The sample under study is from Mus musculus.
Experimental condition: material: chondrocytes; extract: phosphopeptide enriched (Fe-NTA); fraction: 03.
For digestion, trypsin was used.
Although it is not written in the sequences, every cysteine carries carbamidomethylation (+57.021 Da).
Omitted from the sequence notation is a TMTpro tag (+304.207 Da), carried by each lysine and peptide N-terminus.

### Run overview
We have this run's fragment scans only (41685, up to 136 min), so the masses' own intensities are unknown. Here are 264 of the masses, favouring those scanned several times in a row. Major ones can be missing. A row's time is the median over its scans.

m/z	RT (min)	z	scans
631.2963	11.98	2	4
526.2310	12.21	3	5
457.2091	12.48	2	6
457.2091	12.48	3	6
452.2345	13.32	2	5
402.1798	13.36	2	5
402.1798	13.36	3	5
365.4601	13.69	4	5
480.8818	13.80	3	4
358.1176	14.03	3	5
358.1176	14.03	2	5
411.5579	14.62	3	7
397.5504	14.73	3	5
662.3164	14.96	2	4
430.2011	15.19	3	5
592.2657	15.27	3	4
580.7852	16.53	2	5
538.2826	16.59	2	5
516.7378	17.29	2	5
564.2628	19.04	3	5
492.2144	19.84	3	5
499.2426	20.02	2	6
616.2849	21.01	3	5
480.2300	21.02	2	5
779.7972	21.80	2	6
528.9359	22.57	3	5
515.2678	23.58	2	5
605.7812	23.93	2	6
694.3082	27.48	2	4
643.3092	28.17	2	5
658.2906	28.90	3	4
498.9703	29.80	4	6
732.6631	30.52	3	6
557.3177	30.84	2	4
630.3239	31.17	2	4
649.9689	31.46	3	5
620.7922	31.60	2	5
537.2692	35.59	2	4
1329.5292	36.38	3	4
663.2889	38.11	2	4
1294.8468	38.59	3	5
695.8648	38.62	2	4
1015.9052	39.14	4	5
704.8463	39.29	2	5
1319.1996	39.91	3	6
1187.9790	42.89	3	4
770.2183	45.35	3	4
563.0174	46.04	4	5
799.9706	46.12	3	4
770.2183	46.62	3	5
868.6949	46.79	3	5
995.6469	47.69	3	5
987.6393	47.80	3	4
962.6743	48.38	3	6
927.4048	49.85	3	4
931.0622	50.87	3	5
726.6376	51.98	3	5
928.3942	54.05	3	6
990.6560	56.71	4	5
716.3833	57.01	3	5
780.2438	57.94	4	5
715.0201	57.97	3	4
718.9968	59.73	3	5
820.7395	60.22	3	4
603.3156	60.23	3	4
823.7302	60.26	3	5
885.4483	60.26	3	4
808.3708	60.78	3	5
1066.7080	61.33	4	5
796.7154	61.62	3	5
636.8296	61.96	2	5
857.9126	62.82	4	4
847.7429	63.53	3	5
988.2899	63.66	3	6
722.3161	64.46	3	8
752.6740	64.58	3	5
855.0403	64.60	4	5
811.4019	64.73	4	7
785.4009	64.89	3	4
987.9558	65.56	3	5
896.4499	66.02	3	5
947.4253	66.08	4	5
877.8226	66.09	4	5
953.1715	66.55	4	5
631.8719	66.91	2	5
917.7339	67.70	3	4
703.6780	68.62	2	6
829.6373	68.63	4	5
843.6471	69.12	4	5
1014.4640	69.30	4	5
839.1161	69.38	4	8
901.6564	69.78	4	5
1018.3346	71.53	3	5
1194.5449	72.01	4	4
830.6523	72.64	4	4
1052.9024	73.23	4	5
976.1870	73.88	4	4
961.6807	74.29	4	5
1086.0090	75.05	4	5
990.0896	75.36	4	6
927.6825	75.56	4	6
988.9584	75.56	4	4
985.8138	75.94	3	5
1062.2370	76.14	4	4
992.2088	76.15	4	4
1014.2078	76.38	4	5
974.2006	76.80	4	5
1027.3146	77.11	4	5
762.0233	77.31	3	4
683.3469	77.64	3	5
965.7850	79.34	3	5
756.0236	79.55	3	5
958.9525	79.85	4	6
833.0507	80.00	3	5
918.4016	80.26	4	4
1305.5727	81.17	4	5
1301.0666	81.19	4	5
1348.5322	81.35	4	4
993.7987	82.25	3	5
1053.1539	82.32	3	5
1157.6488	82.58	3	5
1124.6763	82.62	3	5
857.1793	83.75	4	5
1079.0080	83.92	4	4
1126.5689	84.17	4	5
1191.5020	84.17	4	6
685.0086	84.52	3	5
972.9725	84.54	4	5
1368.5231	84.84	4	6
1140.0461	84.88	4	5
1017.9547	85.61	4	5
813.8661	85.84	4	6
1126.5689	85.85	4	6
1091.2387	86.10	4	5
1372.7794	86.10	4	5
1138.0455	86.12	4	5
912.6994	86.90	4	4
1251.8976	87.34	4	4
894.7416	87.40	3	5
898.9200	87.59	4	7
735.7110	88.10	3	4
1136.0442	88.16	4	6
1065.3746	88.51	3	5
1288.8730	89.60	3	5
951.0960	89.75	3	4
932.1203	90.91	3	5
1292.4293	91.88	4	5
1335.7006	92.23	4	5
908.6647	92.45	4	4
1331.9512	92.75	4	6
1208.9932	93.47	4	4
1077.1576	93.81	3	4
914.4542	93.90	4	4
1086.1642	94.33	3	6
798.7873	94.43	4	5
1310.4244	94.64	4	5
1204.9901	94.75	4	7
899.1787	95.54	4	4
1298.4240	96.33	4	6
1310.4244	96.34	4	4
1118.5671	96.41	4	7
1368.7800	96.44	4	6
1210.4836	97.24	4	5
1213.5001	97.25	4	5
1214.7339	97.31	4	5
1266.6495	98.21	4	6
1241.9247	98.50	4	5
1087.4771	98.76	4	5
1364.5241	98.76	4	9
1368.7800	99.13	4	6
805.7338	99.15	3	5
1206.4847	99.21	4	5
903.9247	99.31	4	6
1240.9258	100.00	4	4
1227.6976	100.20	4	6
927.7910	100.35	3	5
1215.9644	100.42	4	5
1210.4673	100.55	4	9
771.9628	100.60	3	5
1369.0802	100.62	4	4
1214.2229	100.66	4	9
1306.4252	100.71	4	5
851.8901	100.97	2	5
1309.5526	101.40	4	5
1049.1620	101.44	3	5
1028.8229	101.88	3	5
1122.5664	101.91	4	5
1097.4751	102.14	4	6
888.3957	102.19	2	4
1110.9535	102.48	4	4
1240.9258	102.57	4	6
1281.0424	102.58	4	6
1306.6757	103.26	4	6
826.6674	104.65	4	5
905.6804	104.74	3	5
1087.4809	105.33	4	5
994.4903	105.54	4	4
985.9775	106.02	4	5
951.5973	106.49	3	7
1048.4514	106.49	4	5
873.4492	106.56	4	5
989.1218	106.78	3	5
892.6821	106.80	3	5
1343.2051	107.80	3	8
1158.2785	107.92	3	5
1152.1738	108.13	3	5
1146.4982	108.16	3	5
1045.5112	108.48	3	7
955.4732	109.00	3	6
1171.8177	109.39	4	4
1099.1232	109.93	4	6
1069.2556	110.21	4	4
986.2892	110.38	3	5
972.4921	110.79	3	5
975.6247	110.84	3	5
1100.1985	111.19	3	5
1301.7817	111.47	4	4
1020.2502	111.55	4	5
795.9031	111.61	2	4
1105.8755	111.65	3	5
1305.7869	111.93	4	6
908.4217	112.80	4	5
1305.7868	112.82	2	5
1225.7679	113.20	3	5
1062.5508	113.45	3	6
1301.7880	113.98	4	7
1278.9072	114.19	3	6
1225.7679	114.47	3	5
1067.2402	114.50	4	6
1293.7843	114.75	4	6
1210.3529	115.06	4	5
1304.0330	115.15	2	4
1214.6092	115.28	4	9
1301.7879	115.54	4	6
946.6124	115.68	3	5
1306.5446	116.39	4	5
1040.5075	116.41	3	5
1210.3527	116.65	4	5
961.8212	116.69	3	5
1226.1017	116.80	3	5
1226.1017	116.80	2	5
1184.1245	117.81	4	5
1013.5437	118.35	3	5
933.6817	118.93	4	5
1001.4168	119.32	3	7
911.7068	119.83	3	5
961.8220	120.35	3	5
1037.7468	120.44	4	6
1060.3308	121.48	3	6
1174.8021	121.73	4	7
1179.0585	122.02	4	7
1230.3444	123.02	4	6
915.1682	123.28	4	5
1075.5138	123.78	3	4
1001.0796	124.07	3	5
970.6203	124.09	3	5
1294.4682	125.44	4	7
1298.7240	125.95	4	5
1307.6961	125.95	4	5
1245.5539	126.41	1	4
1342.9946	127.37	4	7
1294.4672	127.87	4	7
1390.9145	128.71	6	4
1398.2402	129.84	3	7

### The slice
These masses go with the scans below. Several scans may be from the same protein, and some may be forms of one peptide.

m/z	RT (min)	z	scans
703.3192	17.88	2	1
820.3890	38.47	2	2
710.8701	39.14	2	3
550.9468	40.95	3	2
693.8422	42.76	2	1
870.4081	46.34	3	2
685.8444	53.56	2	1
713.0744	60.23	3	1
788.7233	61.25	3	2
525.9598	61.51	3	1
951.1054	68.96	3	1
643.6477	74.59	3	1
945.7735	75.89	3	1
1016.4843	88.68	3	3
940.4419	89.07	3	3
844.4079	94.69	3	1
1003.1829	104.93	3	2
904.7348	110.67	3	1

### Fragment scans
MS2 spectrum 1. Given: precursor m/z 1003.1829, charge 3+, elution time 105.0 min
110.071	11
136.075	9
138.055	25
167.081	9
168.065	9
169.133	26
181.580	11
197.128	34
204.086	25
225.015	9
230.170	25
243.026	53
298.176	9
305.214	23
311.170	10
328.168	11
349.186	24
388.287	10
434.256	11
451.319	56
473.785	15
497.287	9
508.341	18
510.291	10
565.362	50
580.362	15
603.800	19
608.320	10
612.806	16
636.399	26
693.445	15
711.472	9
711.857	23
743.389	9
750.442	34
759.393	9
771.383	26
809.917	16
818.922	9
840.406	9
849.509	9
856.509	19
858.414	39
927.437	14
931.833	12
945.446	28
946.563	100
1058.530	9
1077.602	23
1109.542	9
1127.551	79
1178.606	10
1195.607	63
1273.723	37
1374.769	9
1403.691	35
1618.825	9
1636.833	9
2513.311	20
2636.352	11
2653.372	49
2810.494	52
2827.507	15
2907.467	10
Matched peaks:
- 946.563: y7
- 1127.551: b8-H3PO4
- 451.319: y1
- 565.362: y3
- 858.414: b5
- 1273.723: y10
- 197.128: PV internal
- 750.442: y5
- 945.446: b6
- 636.399: y4
- 771.383: b4
- 169.133: PV-CO internal
- 305.214: intact tag
- 1077.602: y8
- 508.341: y2
- 473.785: y7²⁺
- 927.437: b6-H2O
- 434.256: b1
- 328.168: PVM internal
- 608.320: b3
- 510.291: PPTLT internal
- 311.170: PVN internal
- 840.406: b5-H2O
- 1058.530: b7
- 298.176: TPV internal
- 743.389: a4
- 136.075: immonium Y
- 849.509: y6
- 1374.769: y11
- 1636.833: b13-H3PO4
Top candidate: ESSYSSLS(+79.97)PPTLTPVMPVNAGGK (0.99)
Protein: Probable JmjC domain-containing histone demethylation protein 2C (Jmjd1c, Q69ZK6)

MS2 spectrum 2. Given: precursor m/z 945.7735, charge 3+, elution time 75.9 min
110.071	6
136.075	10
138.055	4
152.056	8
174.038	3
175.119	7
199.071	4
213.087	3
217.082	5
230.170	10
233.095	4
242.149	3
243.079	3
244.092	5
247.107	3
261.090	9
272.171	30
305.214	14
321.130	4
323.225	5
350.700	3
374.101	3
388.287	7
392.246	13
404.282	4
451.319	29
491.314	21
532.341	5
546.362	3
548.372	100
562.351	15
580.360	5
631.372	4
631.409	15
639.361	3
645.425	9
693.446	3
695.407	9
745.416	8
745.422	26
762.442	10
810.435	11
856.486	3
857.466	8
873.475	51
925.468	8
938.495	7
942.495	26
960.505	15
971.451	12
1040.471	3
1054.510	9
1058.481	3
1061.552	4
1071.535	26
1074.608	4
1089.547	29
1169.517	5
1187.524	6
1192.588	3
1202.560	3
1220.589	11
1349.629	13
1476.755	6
Matched peaks:
- 548.372: y2
- 873.475: b6-H3PO4
- 1089.547: b8-H3PO4
- 451.319: y1
- 491.314: b2
- 960.505: b7-H3PO4
- 631.409: y3-CH4SO
- 562.351: b3
- 305.214: intact tag
- 1349.629: b10-H3PO4
- 392.246: b1
- 971.451: b6
- 810.435: y4
- 1220.589: b9-H3PO4
- 136.075: immonium Y
- 695.407: y3
- 261.090: EM internal
- 745.416: b5-H3PO4
- 938.495: y5
- 1187.524: b8
- 217.082: SE internal
- 244.092: QD internal
- 1169.517: b8-H2O
- 631.372: b4-H3PO4
- 199.071: SE-H2O internal
- 1074.608: y7-CH4SO
- 233.095: EM-CO internal
- 1058.481: b7
- 1040.471: b7-H2O
- 242.149: LQ internal
- 243.079: EM-H2O internal
Top candidate: SVAS(+79.97)NQSEMEYSSLQDM(+15.99)PK (0.99)
Protein: Cell cycle and apoptosis regulator protein 2 (Ccar2, Q8VDP4)

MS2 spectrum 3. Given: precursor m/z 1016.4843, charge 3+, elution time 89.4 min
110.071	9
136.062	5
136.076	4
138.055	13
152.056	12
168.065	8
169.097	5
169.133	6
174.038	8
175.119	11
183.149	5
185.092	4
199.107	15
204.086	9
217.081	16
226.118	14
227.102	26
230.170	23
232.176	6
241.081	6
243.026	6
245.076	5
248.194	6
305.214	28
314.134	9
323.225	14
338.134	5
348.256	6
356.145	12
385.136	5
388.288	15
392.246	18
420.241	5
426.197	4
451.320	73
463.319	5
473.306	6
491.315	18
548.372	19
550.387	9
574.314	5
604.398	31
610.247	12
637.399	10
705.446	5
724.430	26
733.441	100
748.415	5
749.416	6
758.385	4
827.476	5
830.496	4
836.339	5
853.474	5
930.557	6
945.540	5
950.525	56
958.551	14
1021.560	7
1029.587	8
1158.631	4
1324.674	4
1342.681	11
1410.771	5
Matched peaks:
- 733.441: b4
- 451.320: y1
- 950.525: y5
- 604.398: b3
- 305.214: intact tag
- 227.102: EP internal
- 724.430: y3
- 392.246: b1
- 491.315: b2
- 217.081: ES internal
- 199.107: EP-CO internal
- 958.551: b6
- 226.118: PQ internal
- 356.145: PEE internal
- 1342.681: b10-H3PO4
- 637.399: y2
- 314.134: PES internal
- 1029.587: b7
- 1021.560: y6
- 473.306: b2-H2O
- 930.557: a6
- 705.446: a4
- 338.134: PEE-H2O internal
- 853.474: y4
- 463.319: a2
- 169.097: AP internal
- 830.496: b5
- 1158.631: b8
- 426.197: EPQA internal
Top candidate: SVLEPQAES(+79.97)DPEEGSSAPESWK (0.60); SVLEPQAESDPEEGS(+79.97)SAPESWK (0.20); SVLEPQAESDPEEGSS(+79.97)APESWK (0.20)
Too few site-determining ions to place the modification firmly.
Protein: Centrosomal AT-AC splicing factor (Cenatac, Q4VA36)

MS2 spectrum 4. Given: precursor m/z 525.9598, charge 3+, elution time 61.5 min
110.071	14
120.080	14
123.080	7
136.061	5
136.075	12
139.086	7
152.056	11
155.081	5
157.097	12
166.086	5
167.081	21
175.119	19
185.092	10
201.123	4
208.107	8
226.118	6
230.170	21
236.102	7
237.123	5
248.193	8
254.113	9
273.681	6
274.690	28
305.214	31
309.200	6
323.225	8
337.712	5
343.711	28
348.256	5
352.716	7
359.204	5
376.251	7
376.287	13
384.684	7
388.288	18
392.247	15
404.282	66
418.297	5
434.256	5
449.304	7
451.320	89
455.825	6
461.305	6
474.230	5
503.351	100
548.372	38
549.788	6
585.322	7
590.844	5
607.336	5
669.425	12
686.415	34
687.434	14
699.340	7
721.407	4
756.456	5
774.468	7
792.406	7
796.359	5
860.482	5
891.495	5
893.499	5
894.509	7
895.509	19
Matched peaks:
- 503.351: b2
- 451.320: y1
- 404.282: b1
- 548.372: y2
- 305.214: intact tag
- 274.690: y2²⁺
- 167.081: PS-H2O internal
- 687.434: b4
- 376.287: a1
- 669.425: b4-H2O
- 157.097: PS-CO internal
- 185.092: PS internal
- 774.468: b5
- 352.716: y4-H3PO4²⁺
- 309.200: y3-H3PO4²⁺
- 756.456: b5-H2O
Top candidate: VVPSSSS(+79.97)PK (0.95)
Protein: Probable JmjC domain-containing histone demethylation protein 2C (Jmjd1c, Q69ZK6)

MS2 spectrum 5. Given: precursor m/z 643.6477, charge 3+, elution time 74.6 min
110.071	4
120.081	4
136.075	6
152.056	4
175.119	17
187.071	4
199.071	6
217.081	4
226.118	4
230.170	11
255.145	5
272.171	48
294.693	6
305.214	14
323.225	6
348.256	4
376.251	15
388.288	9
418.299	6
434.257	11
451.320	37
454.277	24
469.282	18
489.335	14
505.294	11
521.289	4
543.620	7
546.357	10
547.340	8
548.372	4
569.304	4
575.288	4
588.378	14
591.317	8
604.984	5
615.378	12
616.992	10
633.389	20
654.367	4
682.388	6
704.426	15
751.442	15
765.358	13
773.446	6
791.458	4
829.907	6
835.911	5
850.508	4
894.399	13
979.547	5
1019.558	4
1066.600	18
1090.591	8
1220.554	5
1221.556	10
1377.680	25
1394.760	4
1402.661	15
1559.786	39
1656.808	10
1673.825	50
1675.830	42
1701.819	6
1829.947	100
Matched peaks:
- 272.171: y2
- 1559.786: b11-H3PO4
- 1377.680: b9
- 454.277: y4-H3PO4
- 1066.600: y9-H3PO4
- 469.282: y8-H3PO4²⁺
- 175.119: y1
- 305.214: intact tag
- 894.399: b5
- 765.358: b4
- 591.317: y10-H3PO4²⁺
- 682.388: y6-H3PO4
- 255.145: y2-NH3
- 575.288: b7²⁺
- 569.304: y5-H3PO4
- 521.289: b2
Top candidate: SEEDEVRLDLS(+79.97)PR (0.99)
Protein: Pleckstrin homology domain containing, family G (with RhoGef domain) member 1 (Plekhg1, A0A5F8MPP0)

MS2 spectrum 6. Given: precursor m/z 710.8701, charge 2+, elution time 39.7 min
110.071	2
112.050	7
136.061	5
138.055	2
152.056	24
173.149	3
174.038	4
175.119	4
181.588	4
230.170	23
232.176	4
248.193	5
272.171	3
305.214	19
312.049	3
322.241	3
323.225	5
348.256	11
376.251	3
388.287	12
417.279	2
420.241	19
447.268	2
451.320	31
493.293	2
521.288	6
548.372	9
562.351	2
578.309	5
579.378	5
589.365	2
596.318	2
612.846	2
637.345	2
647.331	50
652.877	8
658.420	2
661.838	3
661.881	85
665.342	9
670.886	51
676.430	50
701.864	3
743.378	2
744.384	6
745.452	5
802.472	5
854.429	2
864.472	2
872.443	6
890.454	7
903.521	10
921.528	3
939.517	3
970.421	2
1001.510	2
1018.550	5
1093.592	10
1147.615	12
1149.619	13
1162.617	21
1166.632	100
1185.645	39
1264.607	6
Matched peaks:
- 661.881: precursor-H3PO4²⁺
- 676.430: y3
- 647.331: b4-H3PO4
- 451.320: y1
- 305.214: intact tag
- 420.241: b1
- 903.521: y6-H3PO4
- 872.443: b6-H3PO4
- 521.288: b2
- 744.384: b5-H3PO4
- 802.472: y5-H3PO4
- 579.378: y2
- 578.309: b3
- 745.452: y4-H3PO4
- 701.864: precursor-H2O²⁺
- 562.351: y2-NH3
- 970.421: b6
- 658.420: y3-H2O
- 493.293: a2
Top candidate: DTGS(+79.97)PQK (0.99)
Protein: Sipa1l3 protein (Sipa1l3, Q4VBF3)

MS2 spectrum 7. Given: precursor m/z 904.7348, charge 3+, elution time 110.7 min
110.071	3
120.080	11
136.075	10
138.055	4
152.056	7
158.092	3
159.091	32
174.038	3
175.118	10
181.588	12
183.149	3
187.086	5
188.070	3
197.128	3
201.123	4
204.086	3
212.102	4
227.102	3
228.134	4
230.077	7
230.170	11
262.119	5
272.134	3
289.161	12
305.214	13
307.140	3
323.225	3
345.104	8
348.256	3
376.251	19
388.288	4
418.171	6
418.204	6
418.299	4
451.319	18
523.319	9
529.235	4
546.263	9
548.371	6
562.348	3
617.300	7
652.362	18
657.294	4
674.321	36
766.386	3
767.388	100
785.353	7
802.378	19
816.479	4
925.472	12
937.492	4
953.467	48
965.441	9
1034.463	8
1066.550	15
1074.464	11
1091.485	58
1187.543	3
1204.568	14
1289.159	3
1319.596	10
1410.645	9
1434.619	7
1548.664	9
Matched peaks:
- 767.388: b4
- 1091.485: y10-H3PO4
- 953.467: b5
- 674.321: y6
- 159.091: immonium W
- 376.251: b1
- 802.378: y7
- 652.362: b3
- 1066.550: b6
- 1204.568: y11-H3PO4
- 305.214: intact tag
- 289.161: y2
- 925.472: a5
- 120.080: immonium F
- 175.118: y1
- 1319.596: y12-H3PO4
- 136.075: immonium Y
- 523.319: b2
- 965.441: y8
- 1410.645: b9
- 1548.664: y14-H3PO4
- 546.263: y4
- 1034.463: y9-H3PO4
- 345.104: NDD internal
- 230.077: ND internal
- 785.353: y7-NH3
- 617.300: y5
- 1434.619: y13-H3PO4
- 418.204: y3
- 228.134: LN internal
- 529.235: y4-NH3
- 657.294: y6-NH3
- 348.256: a1
- 272.134: y2-NH3
- 158.092: y1-NH3
Top candidate: AFEDWLNDDLGS(+79.97)YQGAQENR (0.99)
Protein: ADP-ribosylation factor GTPase-activating protein 1 (Arfgap1, Q9EPJ9)

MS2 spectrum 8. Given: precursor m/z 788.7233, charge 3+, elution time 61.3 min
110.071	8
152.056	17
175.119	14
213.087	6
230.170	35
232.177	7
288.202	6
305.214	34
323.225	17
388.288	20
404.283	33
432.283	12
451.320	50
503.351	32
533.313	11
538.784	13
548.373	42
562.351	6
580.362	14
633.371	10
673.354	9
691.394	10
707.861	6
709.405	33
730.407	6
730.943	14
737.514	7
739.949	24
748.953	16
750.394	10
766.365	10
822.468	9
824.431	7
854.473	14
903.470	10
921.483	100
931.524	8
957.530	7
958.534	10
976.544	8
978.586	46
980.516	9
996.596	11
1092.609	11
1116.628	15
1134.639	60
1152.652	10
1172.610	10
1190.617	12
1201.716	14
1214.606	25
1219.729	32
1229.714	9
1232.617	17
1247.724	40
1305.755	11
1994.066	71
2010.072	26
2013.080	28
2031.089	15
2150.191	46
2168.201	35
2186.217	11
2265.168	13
Matched peaks:
- 921.483: y5
- 451.320: y1
- 978.586: b4-H3PO4
- 305.214: intact tag
- 709.405: y3
- 1232.617: b6-H3PO4
- 580.362: y2
- 538.784: b4²⁺
- 1190.617: y8-H3PO4
- 432.283: b3-H3PO4²⁺
- 533.313: b5-H3PO4²⁺
- 691.394: y3-H2O
- 903.470: y5-H2O
- 673.354: b7-H3PO4²⁺
- 824.431: y4
- 737.514: b1
- 562.351: y2-H2O
Top candidate: KGS(+79.97)DSS(+79.97)IPDEEK (0.95)
Protein: Probable JmjC domain-containing histone demethylation protein 2C (Jmjd1c, Q69ZK6)

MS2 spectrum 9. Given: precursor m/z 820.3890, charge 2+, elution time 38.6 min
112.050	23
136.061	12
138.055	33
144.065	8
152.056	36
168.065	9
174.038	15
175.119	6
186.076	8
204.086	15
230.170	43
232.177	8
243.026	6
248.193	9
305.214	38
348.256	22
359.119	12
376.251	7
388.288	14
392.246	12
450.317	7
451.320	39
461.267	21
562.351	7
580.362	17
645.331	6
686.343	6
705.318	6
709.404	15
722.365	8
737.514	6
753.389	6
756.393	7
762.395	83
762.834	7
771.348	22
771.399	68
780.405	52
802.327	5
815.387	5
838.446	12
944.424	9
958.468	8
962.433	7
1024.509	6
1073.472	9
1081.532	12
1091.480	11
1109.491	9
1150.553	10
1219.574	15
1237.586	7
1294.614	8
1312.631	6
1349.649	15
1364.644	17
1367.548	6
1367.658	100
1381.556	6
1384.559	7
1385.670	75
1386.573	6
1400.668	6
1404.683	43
Matched peaks:
- 771.399: precursor-H3PO4²⁺
- 451.320: y1
- 305.214: intact tag
- 461.267: b2-H3PO4
- 580.362: y2
- 709.404: y3
- 392.246: b1
- 838.446: y4
- 1081.532: y7
- 1091.480: b8-H3PO4
- 1150.553: y8-H3PO4
- 962.433: b7-H3PO4
- 562.351: y2-H2O
- 1024.509: y6
- 802.327: b5
Top candidate: SS(+79.97)GGEEEEK (0.98)
Protein: Cell cycle and apoptosis regulator protein 2 (Ccar2, Q8VDP4)

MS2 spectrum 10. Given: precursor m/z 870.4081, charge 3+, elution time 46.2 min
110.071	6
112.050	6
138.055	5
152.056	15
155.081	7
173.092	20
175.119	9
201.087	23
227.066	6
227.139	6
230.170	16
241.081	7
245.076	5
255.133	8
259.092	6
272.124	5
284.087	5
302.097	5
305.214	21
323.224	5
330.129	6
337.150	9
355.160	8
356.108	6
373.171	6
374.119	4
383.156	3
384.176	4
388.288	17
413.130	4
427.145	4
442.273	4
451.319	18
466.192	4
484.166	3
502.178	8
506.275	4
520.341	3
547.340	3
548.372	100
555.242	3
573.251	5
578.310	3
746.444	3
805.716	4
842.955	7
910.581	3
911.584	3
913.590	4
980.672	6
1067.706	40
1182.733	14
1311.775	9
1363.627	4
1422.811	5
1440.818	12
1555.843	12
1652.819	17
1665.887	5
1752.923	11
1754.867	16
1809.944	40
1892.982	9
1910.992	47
Matched peaks: nothing assigned
Top candidate: no confident match

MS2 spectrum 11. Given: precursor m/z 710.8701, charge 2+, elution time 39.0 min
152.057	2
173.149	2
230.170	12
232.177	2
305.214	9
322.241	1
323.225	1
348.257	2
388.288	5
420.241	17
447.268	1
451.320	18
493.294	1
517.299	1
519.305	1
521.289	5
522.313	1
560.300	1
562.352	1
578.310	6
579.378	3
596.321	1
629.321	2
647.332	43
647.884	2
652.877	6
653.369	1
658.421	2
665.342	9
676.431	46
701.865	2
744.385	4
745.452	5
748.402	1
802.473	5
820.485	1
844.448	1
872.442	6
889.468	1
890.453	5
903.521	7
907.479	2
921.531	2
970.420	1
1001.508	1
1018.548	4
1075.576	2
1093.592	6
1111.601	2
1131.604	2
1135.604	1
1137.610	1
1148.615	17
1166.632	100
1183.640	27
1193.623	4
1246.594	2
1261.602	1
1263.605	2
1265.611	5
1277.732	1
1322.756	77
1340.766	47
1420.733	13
The same precursor as scan 6. Shared peaks include that scan's b1, b2, b3, b6, y1, y2 and y3.
Matched peaks:
- 676.431: y3
- 647.332: b4-H3PO4
- 451.320: y1
- 420.241: b1
- 1420.733: precursor
- 305.214: intact tag
- 903.521: y6-H3PO4
- 578.310: b3
- 872.442: b6-H3PO4
- 745.452: y4-H3PO4
- 802.473: y5-H3PO4
- 521.289: b2
- 744.385: b5-H3PO4
- 579.378: y2
- 701.865: precursor-H2O²⁺
- 658.421: y3-H2O
- 493.294: a2
- 970.420: b6
- 562.352: y2-NH3
- 560.300: b3-H2O
Top candidate: DTGS(+79.97)PQK (0.99)
Protein: Sipa1l3 protein (Sipa1l3, Q4VBF3)

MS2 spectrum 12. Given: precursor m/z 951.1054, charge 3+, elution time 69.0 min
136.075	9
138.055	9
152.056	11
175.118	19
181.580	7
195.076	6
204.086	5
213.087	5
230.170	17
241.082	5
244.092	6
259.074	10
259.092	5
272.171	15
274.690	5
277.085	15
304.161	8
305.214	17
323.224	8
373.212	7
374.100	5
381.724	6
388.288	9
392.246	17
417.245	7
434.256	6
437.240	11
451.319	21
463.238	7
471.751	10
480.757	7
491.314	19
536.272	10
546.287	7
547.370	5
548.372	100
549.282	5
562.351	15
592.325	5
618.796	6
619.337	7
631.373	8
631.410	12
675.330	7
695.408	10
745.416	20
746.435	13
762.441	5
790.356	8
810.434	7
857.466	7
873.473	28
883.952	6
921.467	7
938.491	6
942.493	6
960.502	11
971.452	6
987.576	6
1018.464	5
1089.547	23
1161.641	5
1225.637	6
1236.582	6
Compared with scan 2, the neutral mass is about 16.00 Da heavier. The peaks in common include scan 2's b2, b3, b6, y1, y2, y3, y4 and y5.
Matched peaks:
- 548.372: y2
- 873.473: b6-H3PO4
- 1089.547: b8-H3PO4
- 451.319: y1
- 745.416: b5-H3PO4
- 491.314: b2
- 305.214: intact tag
- 392.246: b1
- 277.085: EM(+15.99) internal
- 562.351: b3
- 746.435: y4-CH4SO
- 631.410: y3-CH4SO
- 960.502: b7-H3PO4
- 695.408: y3
- 259.074: EM(+15.99)-H2O internal
- 136.075: immonium Y
- 631.373: b4-H3PO4
- 921.467: y5-NH3
- 810.434: y4
- 1236.582: b9-H3PO4
- 971.452: b6
- 987.576: y6-CH4SO
- 938.491: y5
- 244.092: QD internal
- 1225.637: y8
- 274.690: y2²⁺
- 1161.641: y8-CH4SO
Top candidate: SVAS(+79.97)NQSEM(+15.99)EYSSLQDM(+15.99)PK (0.99)
Protein: Cell cycle and apoptosis regulator protein 2 (Ccar2, Q8VDP4)

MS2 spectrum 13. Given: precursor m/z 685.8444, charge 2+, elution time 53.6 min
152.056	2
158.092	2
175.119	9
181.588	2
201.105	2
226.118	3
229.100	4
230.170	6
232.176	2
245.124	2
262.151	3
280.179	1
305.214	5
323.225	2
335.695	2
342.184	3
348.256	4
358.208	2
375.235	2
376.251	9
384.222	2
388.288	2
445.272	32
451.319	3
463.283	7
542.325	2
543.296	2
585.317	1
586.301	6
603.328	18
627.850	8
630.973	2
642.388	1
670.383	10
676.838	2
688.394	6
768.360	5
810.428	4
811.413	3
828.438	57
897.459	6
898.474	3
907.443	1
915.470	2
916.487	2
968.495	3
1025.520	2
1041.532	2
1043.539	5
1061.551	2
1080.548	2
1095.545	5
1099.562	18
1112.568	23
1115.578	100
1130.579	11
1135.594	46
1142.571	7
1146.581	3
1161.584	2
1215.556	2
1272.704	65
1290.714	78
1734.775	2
Matched peaks:
- 828.438: y7
- 445.272: b2-H3PO4
- 603.328: y5
- 670.383: b4-H3PO4
- 175.119: y1
- 376.251: b1
- 897.459: y8-H3PO4
- 586.301: y5-NH3
- 305.214: intact tag
- 768.360: b4
- 348.256: a1
- 810.428: y7-H2O
- 262.151: y2
- 898.474: b6-H3PO4
- 342.184: PMI internal
- 811.413: y7-NH3
- 245.124: y2-NH3
- 375.235: y3
- 158.092: y1-NH3
- 676.838: precursor-H2O²⁺
- 358.208: y3-NH3
- 542.325: b3-H3PO4
- 585.317: y5-H2O
Top candidate: AS(+79.97)PQPMISR (0.99)
Protein: Isoform 2 of SLAIN motif-containing protein 2 (Slain2, Q8CI08-2) (or a close relative)

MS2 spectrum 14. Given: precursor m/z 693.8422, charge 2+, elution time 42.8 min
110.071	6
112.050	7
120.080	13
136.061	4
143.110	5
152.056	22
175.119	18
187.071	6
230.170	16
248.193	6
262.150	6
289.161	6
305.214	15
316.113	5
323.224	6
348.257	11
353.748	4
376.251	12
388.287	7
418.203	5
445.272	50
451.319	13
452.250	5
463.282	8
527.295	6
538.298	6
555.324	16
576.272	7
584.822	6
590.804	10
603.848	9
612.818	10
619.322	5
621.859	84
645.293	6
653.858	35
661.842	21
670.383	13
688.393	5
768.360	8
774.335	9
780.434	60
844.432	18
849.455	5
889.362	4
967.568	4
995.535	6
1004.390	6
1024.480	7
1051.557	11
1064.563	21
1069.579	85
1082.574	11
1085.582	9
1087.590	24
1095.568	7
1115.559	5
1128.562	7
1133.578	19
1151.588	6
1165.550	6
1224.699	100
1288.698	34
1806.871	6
Compared with scan 13, the neutral mass is about 16.00 Da heavier. Shared peaks include scan 13's b1, b4, y1 and y2. Moved by the same mass: scan 13's y5 to 619.322, y7 to 844.432.
Matched peaks:
- 780.434: y7-CH4SO
- 445.272: b2-H3PO4
- 661.842: precursor-CH4SO²⁺
- 844.432: y7
- 175.119: y1
- 555.324: y5-CH4SO
- 305.214: intact tag
- 670.383: b4-H3PO4
- 376.251: b1
- 348.257: a1
- 768.360: b4
- 262.150: y2
- 619.322: y5
Top candidate: AS(+79.97)PQPM(+15.99)ISR (0.90)
Protein: Isoform 2 of SLAIN motif-containing protein 2 (Slain2, Q8CI08-2) (or a close relative)

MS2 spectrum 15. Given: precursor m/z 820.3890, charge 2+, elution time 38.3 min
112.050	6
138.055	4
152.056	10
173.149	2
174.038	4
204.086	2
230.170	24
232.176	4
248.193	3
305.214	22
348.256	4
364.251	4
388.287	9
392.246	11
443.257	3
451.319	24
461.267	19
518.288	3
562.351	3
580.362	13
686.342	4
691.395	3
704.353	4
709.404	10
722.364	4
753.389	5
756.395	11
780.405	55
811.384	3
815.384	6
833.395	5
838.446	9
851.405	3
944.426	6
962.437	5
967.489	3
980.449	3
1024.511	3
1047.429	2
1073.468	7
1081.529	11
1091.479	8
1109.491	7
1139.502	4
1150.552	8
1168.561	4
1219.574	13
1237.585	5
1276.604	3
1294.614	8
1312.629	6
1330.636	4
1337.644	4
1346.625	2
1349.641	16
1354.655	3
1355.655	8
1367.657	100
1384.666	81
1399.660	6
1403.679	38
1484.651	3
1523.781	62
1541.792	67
Same precursor as scan 9 and at about the same time. Recurring here: that scan's b1, y1, y2, y3, y4, y6 and y7.
Matched peaks:
- 451.319: y1
- 305.214: intact tag
- 461.267: b2-H3PO4
- 580.362: y2
- 392.246: b1
- 1081.529: y7
- 709.404: y3
- 838.446: y4
- 1150.552: y8-H3PO4
- 1091.479: b8-H3PO4
- 833.395: b6-H3PO4
- 962.437: b7-H3PO4
- 364.251: a1
- 704.353: b5-H3PO4
- 1024.511: y6
- 967.489: y5
- 811.384: precursor-H2O²⁺
- 518.288: b3-H3PO4
- 562.351: y2-H2O
- 691.395: y3-H2O
Top candidate: SS(+79.97)GGEEEEK (0.90); S(+79.97)SGGEEEEK (0.05)
Too few site-determining ions to place the modification firmly.
Protein: Cell cycle and apoptosis regulator protein 2 (Ccar2, Q8VDP4)

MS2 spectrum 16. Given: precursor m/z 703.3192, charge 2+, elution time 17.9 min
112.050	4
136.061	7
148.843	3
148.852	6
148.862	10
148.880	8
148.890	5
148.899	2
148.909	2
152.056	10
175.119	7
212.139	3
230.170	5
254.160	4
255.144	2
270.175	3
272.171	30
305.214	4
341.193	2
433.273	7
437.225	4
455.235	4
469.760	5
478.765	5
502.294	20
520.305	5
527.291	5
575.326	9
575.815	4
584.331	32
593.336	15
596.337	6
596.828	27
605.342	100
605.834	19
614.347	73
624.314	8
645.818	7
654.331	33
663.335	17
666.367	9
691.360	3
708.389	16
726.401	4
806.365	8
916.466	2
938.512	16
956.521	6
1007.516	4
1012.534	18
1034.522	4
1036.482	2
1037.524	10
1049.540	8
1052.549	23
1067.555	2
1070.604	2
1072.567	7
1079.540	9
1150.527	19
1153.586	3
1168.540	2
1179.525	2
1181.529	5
Matched peaks:
- 654.331: precursor-H3PO4²⁺
- 272.171: y2
- 502.294: b2-H3PO4
- 708.389: y6-H3PO4
- 806.365: y6
- 433.273: b1
- 175.119: y1
- 455.235: y4-H3PO4
- 254.160: y2-H2O
- 305.214: intact tag
- 341.193: y3-H3PO4
- 255.144: y2-NH3
- 1036.482: b6-H3PO4
Top candidate: QS(+79.97)PRNS(+79.97)PR (0.99)
Protein: Isoform 2 of SLAIN motif-containing protein 2 (Slain2, Q8CI08-2) (or a close relative)

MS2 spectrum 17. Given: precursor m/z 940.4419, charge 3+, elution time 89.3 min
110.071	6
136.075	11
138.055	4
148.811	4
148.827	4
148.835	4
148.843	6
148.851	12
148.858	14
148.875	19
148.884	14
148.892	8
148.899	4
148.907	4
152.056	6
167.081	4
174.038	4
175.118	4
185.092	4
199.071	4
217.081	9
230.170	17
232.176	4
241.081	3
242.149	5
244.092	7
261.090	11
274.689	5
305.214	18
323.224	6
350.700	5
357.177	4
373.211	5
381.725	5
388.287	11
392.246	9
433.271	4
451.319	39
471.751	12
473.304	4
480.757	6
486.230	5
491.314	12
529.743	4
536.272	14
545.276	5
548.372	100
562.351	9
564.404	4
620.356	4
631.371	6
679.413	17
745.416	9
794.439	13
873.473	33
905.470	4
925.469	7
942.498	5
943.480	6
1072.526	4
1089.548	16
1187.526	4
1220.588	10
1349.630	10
Relative to scan 2, the neutral mass is about 15.99 Da lighter. Shared peaks include that scan's b1, b2, b3, b8, y1 and y2. Moved by the same mass: that scan's y3 to 679.413, y4 to 794.439.
Matched peaks:
- 548.372: y2
- 451.319: y1
- 873.473: b6-H3PO4
- 305.214: intact tag
- 679.413: y3
- 1089.548: b8-H3PO4
- 794.439: y4
- 491.314: b2
- 261.090: EM internal
- 136.075: immonium Y
- 1220.588: b9-H3PO4
- 1349.630: b10-H3PO4
- 392.246: b1
- 745.416: b5-H3PO4
- 562.351: b3
- 217.081: SE internal
- 244.092: QD internal
- 631.371: b4-H3PO4
- 274.689: y2²⁺
- 242.149: LQ internal
- 473.304: b2-H2O
- 199.071: SE-H2O internal
- 357.177: LQD internal
- 905.470: y5-NH3
- 1187.526: b8
Top candidate: SVAS(+79.97)NQSEMEYSSLQDMPK (0.99)
Protein: Cell cycle and apoptosis regulator protein 2 (Ccar2, Q8VDP4)

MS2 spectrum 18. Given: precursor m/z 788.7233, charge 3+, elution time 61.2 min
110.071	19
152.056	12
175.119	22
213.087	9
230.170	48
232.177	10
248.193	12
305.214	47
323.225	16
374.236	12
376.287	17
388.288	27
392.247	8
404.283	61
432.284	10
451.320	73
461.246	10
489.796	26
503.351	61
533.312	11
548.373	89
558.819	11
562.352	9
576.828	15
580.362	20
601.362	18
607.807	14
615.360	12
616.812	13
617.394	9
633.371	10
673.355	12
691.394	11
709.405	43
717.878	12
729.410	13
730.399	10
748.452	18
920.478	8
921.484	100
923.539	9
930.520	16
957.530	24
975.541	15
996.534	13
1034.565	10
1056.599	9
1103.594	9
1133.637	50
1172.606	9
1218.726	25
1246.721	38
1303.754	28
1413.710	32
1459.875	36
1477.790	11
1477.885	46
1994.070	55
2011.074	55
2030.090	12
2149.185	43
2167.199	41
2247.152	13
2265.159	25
Same precursor as scan 8 and at about the same time. Shared peaks include that scan's y1, y2, y3 and y5.
Matched peaks:
- 921.484: y5
- 451.320: y1
- 305.214: intact tag
- 709.405: y3
- 489.796: b4-H3PO4²⁺
- 580.362: y2
- 616.812: b6-H3PO4²⁺
- 673.355: b7-H3PO4²⁺
- 691.394: y3-H2O
- 533.312: b5-H3PO4²⁺
- 432.284: b3-H3PO4²⁺
- 1034.565: y6
- 461.246: y5²⁺
- 562.352: y2-H2O
- 1103.594: y7-H3PO4
Top candidate: KGS(+79.97)DSS(+79.97)IPDEEK (0.95)
Protein: Probable JmjC domain-containing histone demethylation protein 2C (Jmjd1c, Q69ZK6)

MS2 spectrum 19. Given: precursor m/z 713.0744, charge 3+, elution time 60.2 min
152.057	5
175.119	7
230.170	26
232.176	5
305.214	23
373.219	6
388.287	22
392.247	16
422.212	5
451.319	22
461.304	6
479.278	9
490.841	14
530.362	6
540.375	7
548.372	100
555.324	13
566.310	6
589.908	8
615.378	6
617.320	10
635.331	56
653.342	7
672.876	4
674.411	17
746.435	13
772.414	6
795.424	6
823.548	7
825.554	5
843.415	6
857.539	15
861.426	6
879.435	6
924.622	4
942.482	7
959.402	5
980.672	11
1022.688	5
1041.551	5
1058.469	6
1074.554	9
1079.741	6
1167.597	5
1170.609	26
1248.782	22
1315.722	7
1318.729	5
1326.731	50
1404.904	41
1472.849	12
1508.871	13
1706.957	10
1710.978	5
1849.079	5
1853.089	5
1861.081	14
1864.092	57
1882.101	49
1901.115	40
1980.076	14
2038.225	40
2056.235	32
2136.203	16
Matched peaks:
- 548.372: y2
- 635.331: b4-H3PO4
- 1404.904: y7
- 305.214: intact tag
- 451.319: y1
- 392.247: b1
- 857.539: PEVVK internal
- 490.841: y3²⁺
- 746.435: b9-H3PO4²⁺
- 980.672: y3
- 479.278: b2
- 589.908: y5²⁺
- 540.375: y4²⁺
- 530.362: y2-H2O
- 566.310: b3
- 1058.469: b7
- 1079.741: y4
- 795.424: b9²⁺
- 861.426: b6-H3PO4
- 959.402: b6
Top candidate: SSSS(+79.97)PEVVKPK (0.98)
Protein: Probable JmjC domain-containing histone demethylation protein 2C (Jmjd1c, Q69ZK6)

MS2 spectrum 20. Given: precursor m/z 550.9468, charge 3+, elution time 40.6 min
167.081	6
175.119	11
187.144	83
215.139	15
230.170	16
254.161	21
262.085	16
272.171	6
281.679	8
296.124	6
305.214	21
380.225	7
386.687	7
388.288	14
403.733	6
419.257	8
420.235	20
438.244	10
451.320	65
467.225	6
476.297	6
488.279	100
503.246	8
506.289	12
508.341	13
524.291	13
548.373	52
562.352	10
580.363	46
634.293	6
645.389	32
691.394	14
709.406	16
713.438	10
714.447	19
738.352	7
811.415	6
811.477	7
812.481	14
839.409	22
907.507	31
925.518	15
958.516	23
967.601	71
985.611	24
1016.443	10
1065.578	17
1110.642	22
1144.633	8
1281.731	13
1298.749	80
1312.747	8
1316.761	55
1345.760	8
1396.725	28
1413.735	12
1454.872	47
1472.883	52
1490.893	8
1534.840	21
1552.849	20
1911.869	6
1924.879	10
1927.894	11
Matched peaks:
- 488.279: b2-H3PO4
- 967.601: y6-H3PO4
- 451.320: y1
- 548.373: y2
- 839.409: b4
- 305.214: intact tag
- 714.447: y4-H3PO4
- 1065.578: y6
- 524.291: y6-H2O²⁺
- 419.257: b1
- 503.246: b6-H3PO4²⁺
- 811.415: a4
Top candidate: NS(+79.97)PRPS(+79.97)PK (0.99)
Protein: Isoform 2 of SLAIN motif-containing protein 2 (Slain2, Q8CI08-2) (or a close relative)

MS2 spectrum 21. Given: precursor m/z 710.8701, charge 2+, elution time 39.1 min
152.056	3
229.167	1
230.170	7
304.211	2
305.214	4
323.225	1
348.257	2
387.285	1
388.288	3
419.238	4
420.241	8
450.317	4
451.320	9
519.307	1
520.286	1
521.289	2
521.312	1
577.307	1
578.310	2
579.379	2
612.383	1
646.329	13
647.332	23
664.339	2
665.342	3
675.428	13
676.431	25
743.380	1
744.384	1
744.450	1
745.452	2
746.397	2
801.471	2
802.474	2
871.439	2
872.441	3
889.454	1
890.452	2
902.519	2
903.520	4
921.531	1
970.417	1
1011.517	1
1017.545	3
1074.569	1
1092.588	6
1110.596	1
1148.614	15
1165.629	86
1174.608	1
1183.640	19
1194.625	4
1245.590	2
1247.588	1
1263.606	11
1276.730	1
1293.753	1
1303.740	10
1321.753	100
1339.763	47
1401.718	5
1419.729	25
Same precursor as scan 6. Shared peaks include scan 6's b1, b2, b3, b6, y1, y2 and y3.
Matched peaks:
- 676.431: y3
- 647.332: b4-H3PO4
- 451.320: y1
- 420.241: b1
- 305.214: intact tag
- 903.520: y6-H3PO4
- 872.441: b6-H3PO4
- 802.474: y5-H3PO4
- 578.310: b3
- 745.452: y4-H3PO4
- 521.289: b2
- 579.379: y2
- 744.384: b5-H3PO4
- 970.417: b6
Top candidate: DTGS(+79.97)PQK (0.99)
Protein: Sipa1l3 protein (Sipa1l3, Q4VBF3)

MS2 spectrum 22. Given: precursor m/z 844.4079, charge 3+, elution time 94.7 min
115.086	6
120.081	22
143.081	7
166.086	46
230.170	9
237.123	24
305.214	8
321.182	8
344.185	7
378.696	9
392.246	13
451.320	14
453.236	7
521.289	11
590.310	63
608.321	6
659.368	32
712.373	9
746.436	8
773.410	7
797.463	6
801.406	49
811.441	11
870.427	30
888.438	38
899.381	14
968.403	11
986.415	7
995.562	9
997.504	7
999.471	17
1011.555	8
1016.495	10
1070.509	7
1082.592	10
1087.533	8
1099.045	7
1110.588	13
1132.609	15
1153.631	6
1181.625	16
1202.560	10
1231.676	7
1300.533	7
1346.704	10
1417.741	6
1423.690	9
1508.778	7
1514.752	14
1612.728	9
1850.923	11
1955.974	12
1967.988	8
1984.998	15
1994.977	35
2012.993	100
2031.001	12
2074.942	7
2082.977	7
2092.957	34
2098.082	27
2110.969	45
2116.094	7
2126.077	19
Matched peaks:
- 2012.993: b18-H3PO4
- 590.310: b3-H3PO4
- 801.406: b5-H3PO4
- 166.086: y1
- 2110.969: b18
- 888.438: b6-H3PO4
- 2092.957: b18-H2O
- 237.123: y2
- 120.081: immonium F
- 2126.077: b19-H3PO4
- 1132.609: y12
- 899.381: b5
- 1514.752: b12-H3PO4
- 392.246: b1
- 1955.974: b17-H3PO4
- 968.403: b6-H2O
- 521.289: b2
- 1346.704: y14
- 1016.495: b7-H3PO4
- 1202.560: b9-H3PO4
- 1612.728: b12
- 1087.533: b8-H3PO4
- 305.214: intact tag
- 773.410: y16²⁺
- 143.081: AA internal
- 2082.977: a18
- 986.415: b6
- 1300.533: b9
- 1231.676: y13
- 1417.741: y15
- 115.086: AA-CO internal
Top candidate: SES(+79.97)PNSQADVGRPLSGSGIAAF (0.99)
Protein: Serine/threonine-protein kinase LATS1 (Lats1, Q8BYR2)

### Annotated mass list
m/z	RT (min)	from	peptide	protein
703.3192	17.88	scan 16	QS(+79.97)PRNS(+79.97)PR	Slain2 (or a close relative)
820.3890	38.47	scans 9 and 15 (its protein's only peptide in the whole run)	SS(+79.97)GGEEEEK	Ccar2 (rests on one peptide)
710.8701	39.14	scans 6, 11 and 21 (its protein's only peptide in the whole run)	DTGS(+79.97)PQK	Sipa1l3 (rests on one peptide)
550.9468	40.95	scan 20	NS(+79.97)PRPS(+79.97)PK	Slain2 (or a close relative)
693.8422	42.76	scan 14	AS(+79.97)PQPM(+15.99)ISR	Slain2 (or a close relative)
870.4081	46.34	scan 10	unlabelled	-
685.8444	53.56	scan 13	AS(+79.97)PQPMISR	Slain2 (or a close relative)
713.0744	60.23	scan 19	SSSS(+79.97)PEVVKPK	Jmjd1c
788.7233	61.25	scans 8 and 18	KGS(+79.97)DSS(+79.97)IPDEEK	Jmjd1c
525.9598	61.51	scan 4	VVPSSSS(+79.97)PK	Jmjd1c
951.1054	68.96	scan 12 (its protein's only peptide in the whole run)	SVAS(+79.97)NQSEM(+15.99)EYSSLQDM(+15.99)PK	Ccar2 (rests on one peptide)
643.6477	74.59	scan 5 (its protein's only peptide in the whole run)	SEEDEVRLDLS(+79.97)PR	Plekhg1 (rests on one peptide)
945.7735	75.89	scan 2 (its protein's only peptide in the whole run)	SVAS(+79.97)NQSEMEYSSLQDM(+15.99)PK	Ccar2 (rests on one peptide)
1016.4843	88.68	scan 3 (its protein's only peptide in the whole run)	SVLEPQAES(+79.97)DPEEGSSAPESWK (site uncertain)	Cenatac (rests on one peptide)
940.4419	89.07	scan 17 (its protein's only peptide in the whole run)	SVAS(+79.97)NQSEMEYSSLQDMPK	Ccar2 (rests on one peptide)
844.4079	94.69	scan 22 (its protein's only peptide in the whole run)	SES(+79.97)PNSQADVGRPLSGSGIAAF	Lats1 (rests on one peptide)
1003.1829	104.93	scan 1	ESSYSSLS(+79.97)PPTLTPVMPVNAGGK	Jmjd1c
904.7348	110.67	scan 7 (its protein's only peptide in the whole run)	AFEDWLNDDLGS(+79.97)YQGAQENR	Arfgap1 (rests on one peptide)

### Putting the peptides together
- Scans 1, 4, 8, 18 and 19: 4 peptides of Probable JmjC domain-containing histone demethylation protein 2C (Jmjd1c, Q69ZK6). These scans cover residues 133-144, 457-467, 865-873 and 1032-1054 of its 2350 residues.
- Scans 2, 9, 12, 15 and 17: 2 peptides of Cell cycle and apoptosis regulator protein 2 (Ccar2, Q8VDP4). These scans cover residues 625-633 and 674-692 of its 922 residues.
- Scans 13, 14, 16 and 20: 3 peptides of Isoform 2 of SLAIN motif-containing protein 2 (Slain2, Q8CI08-2). These scans cover residues 349-364 and 377-385 of its 607 residues. Each could also come from a close relative.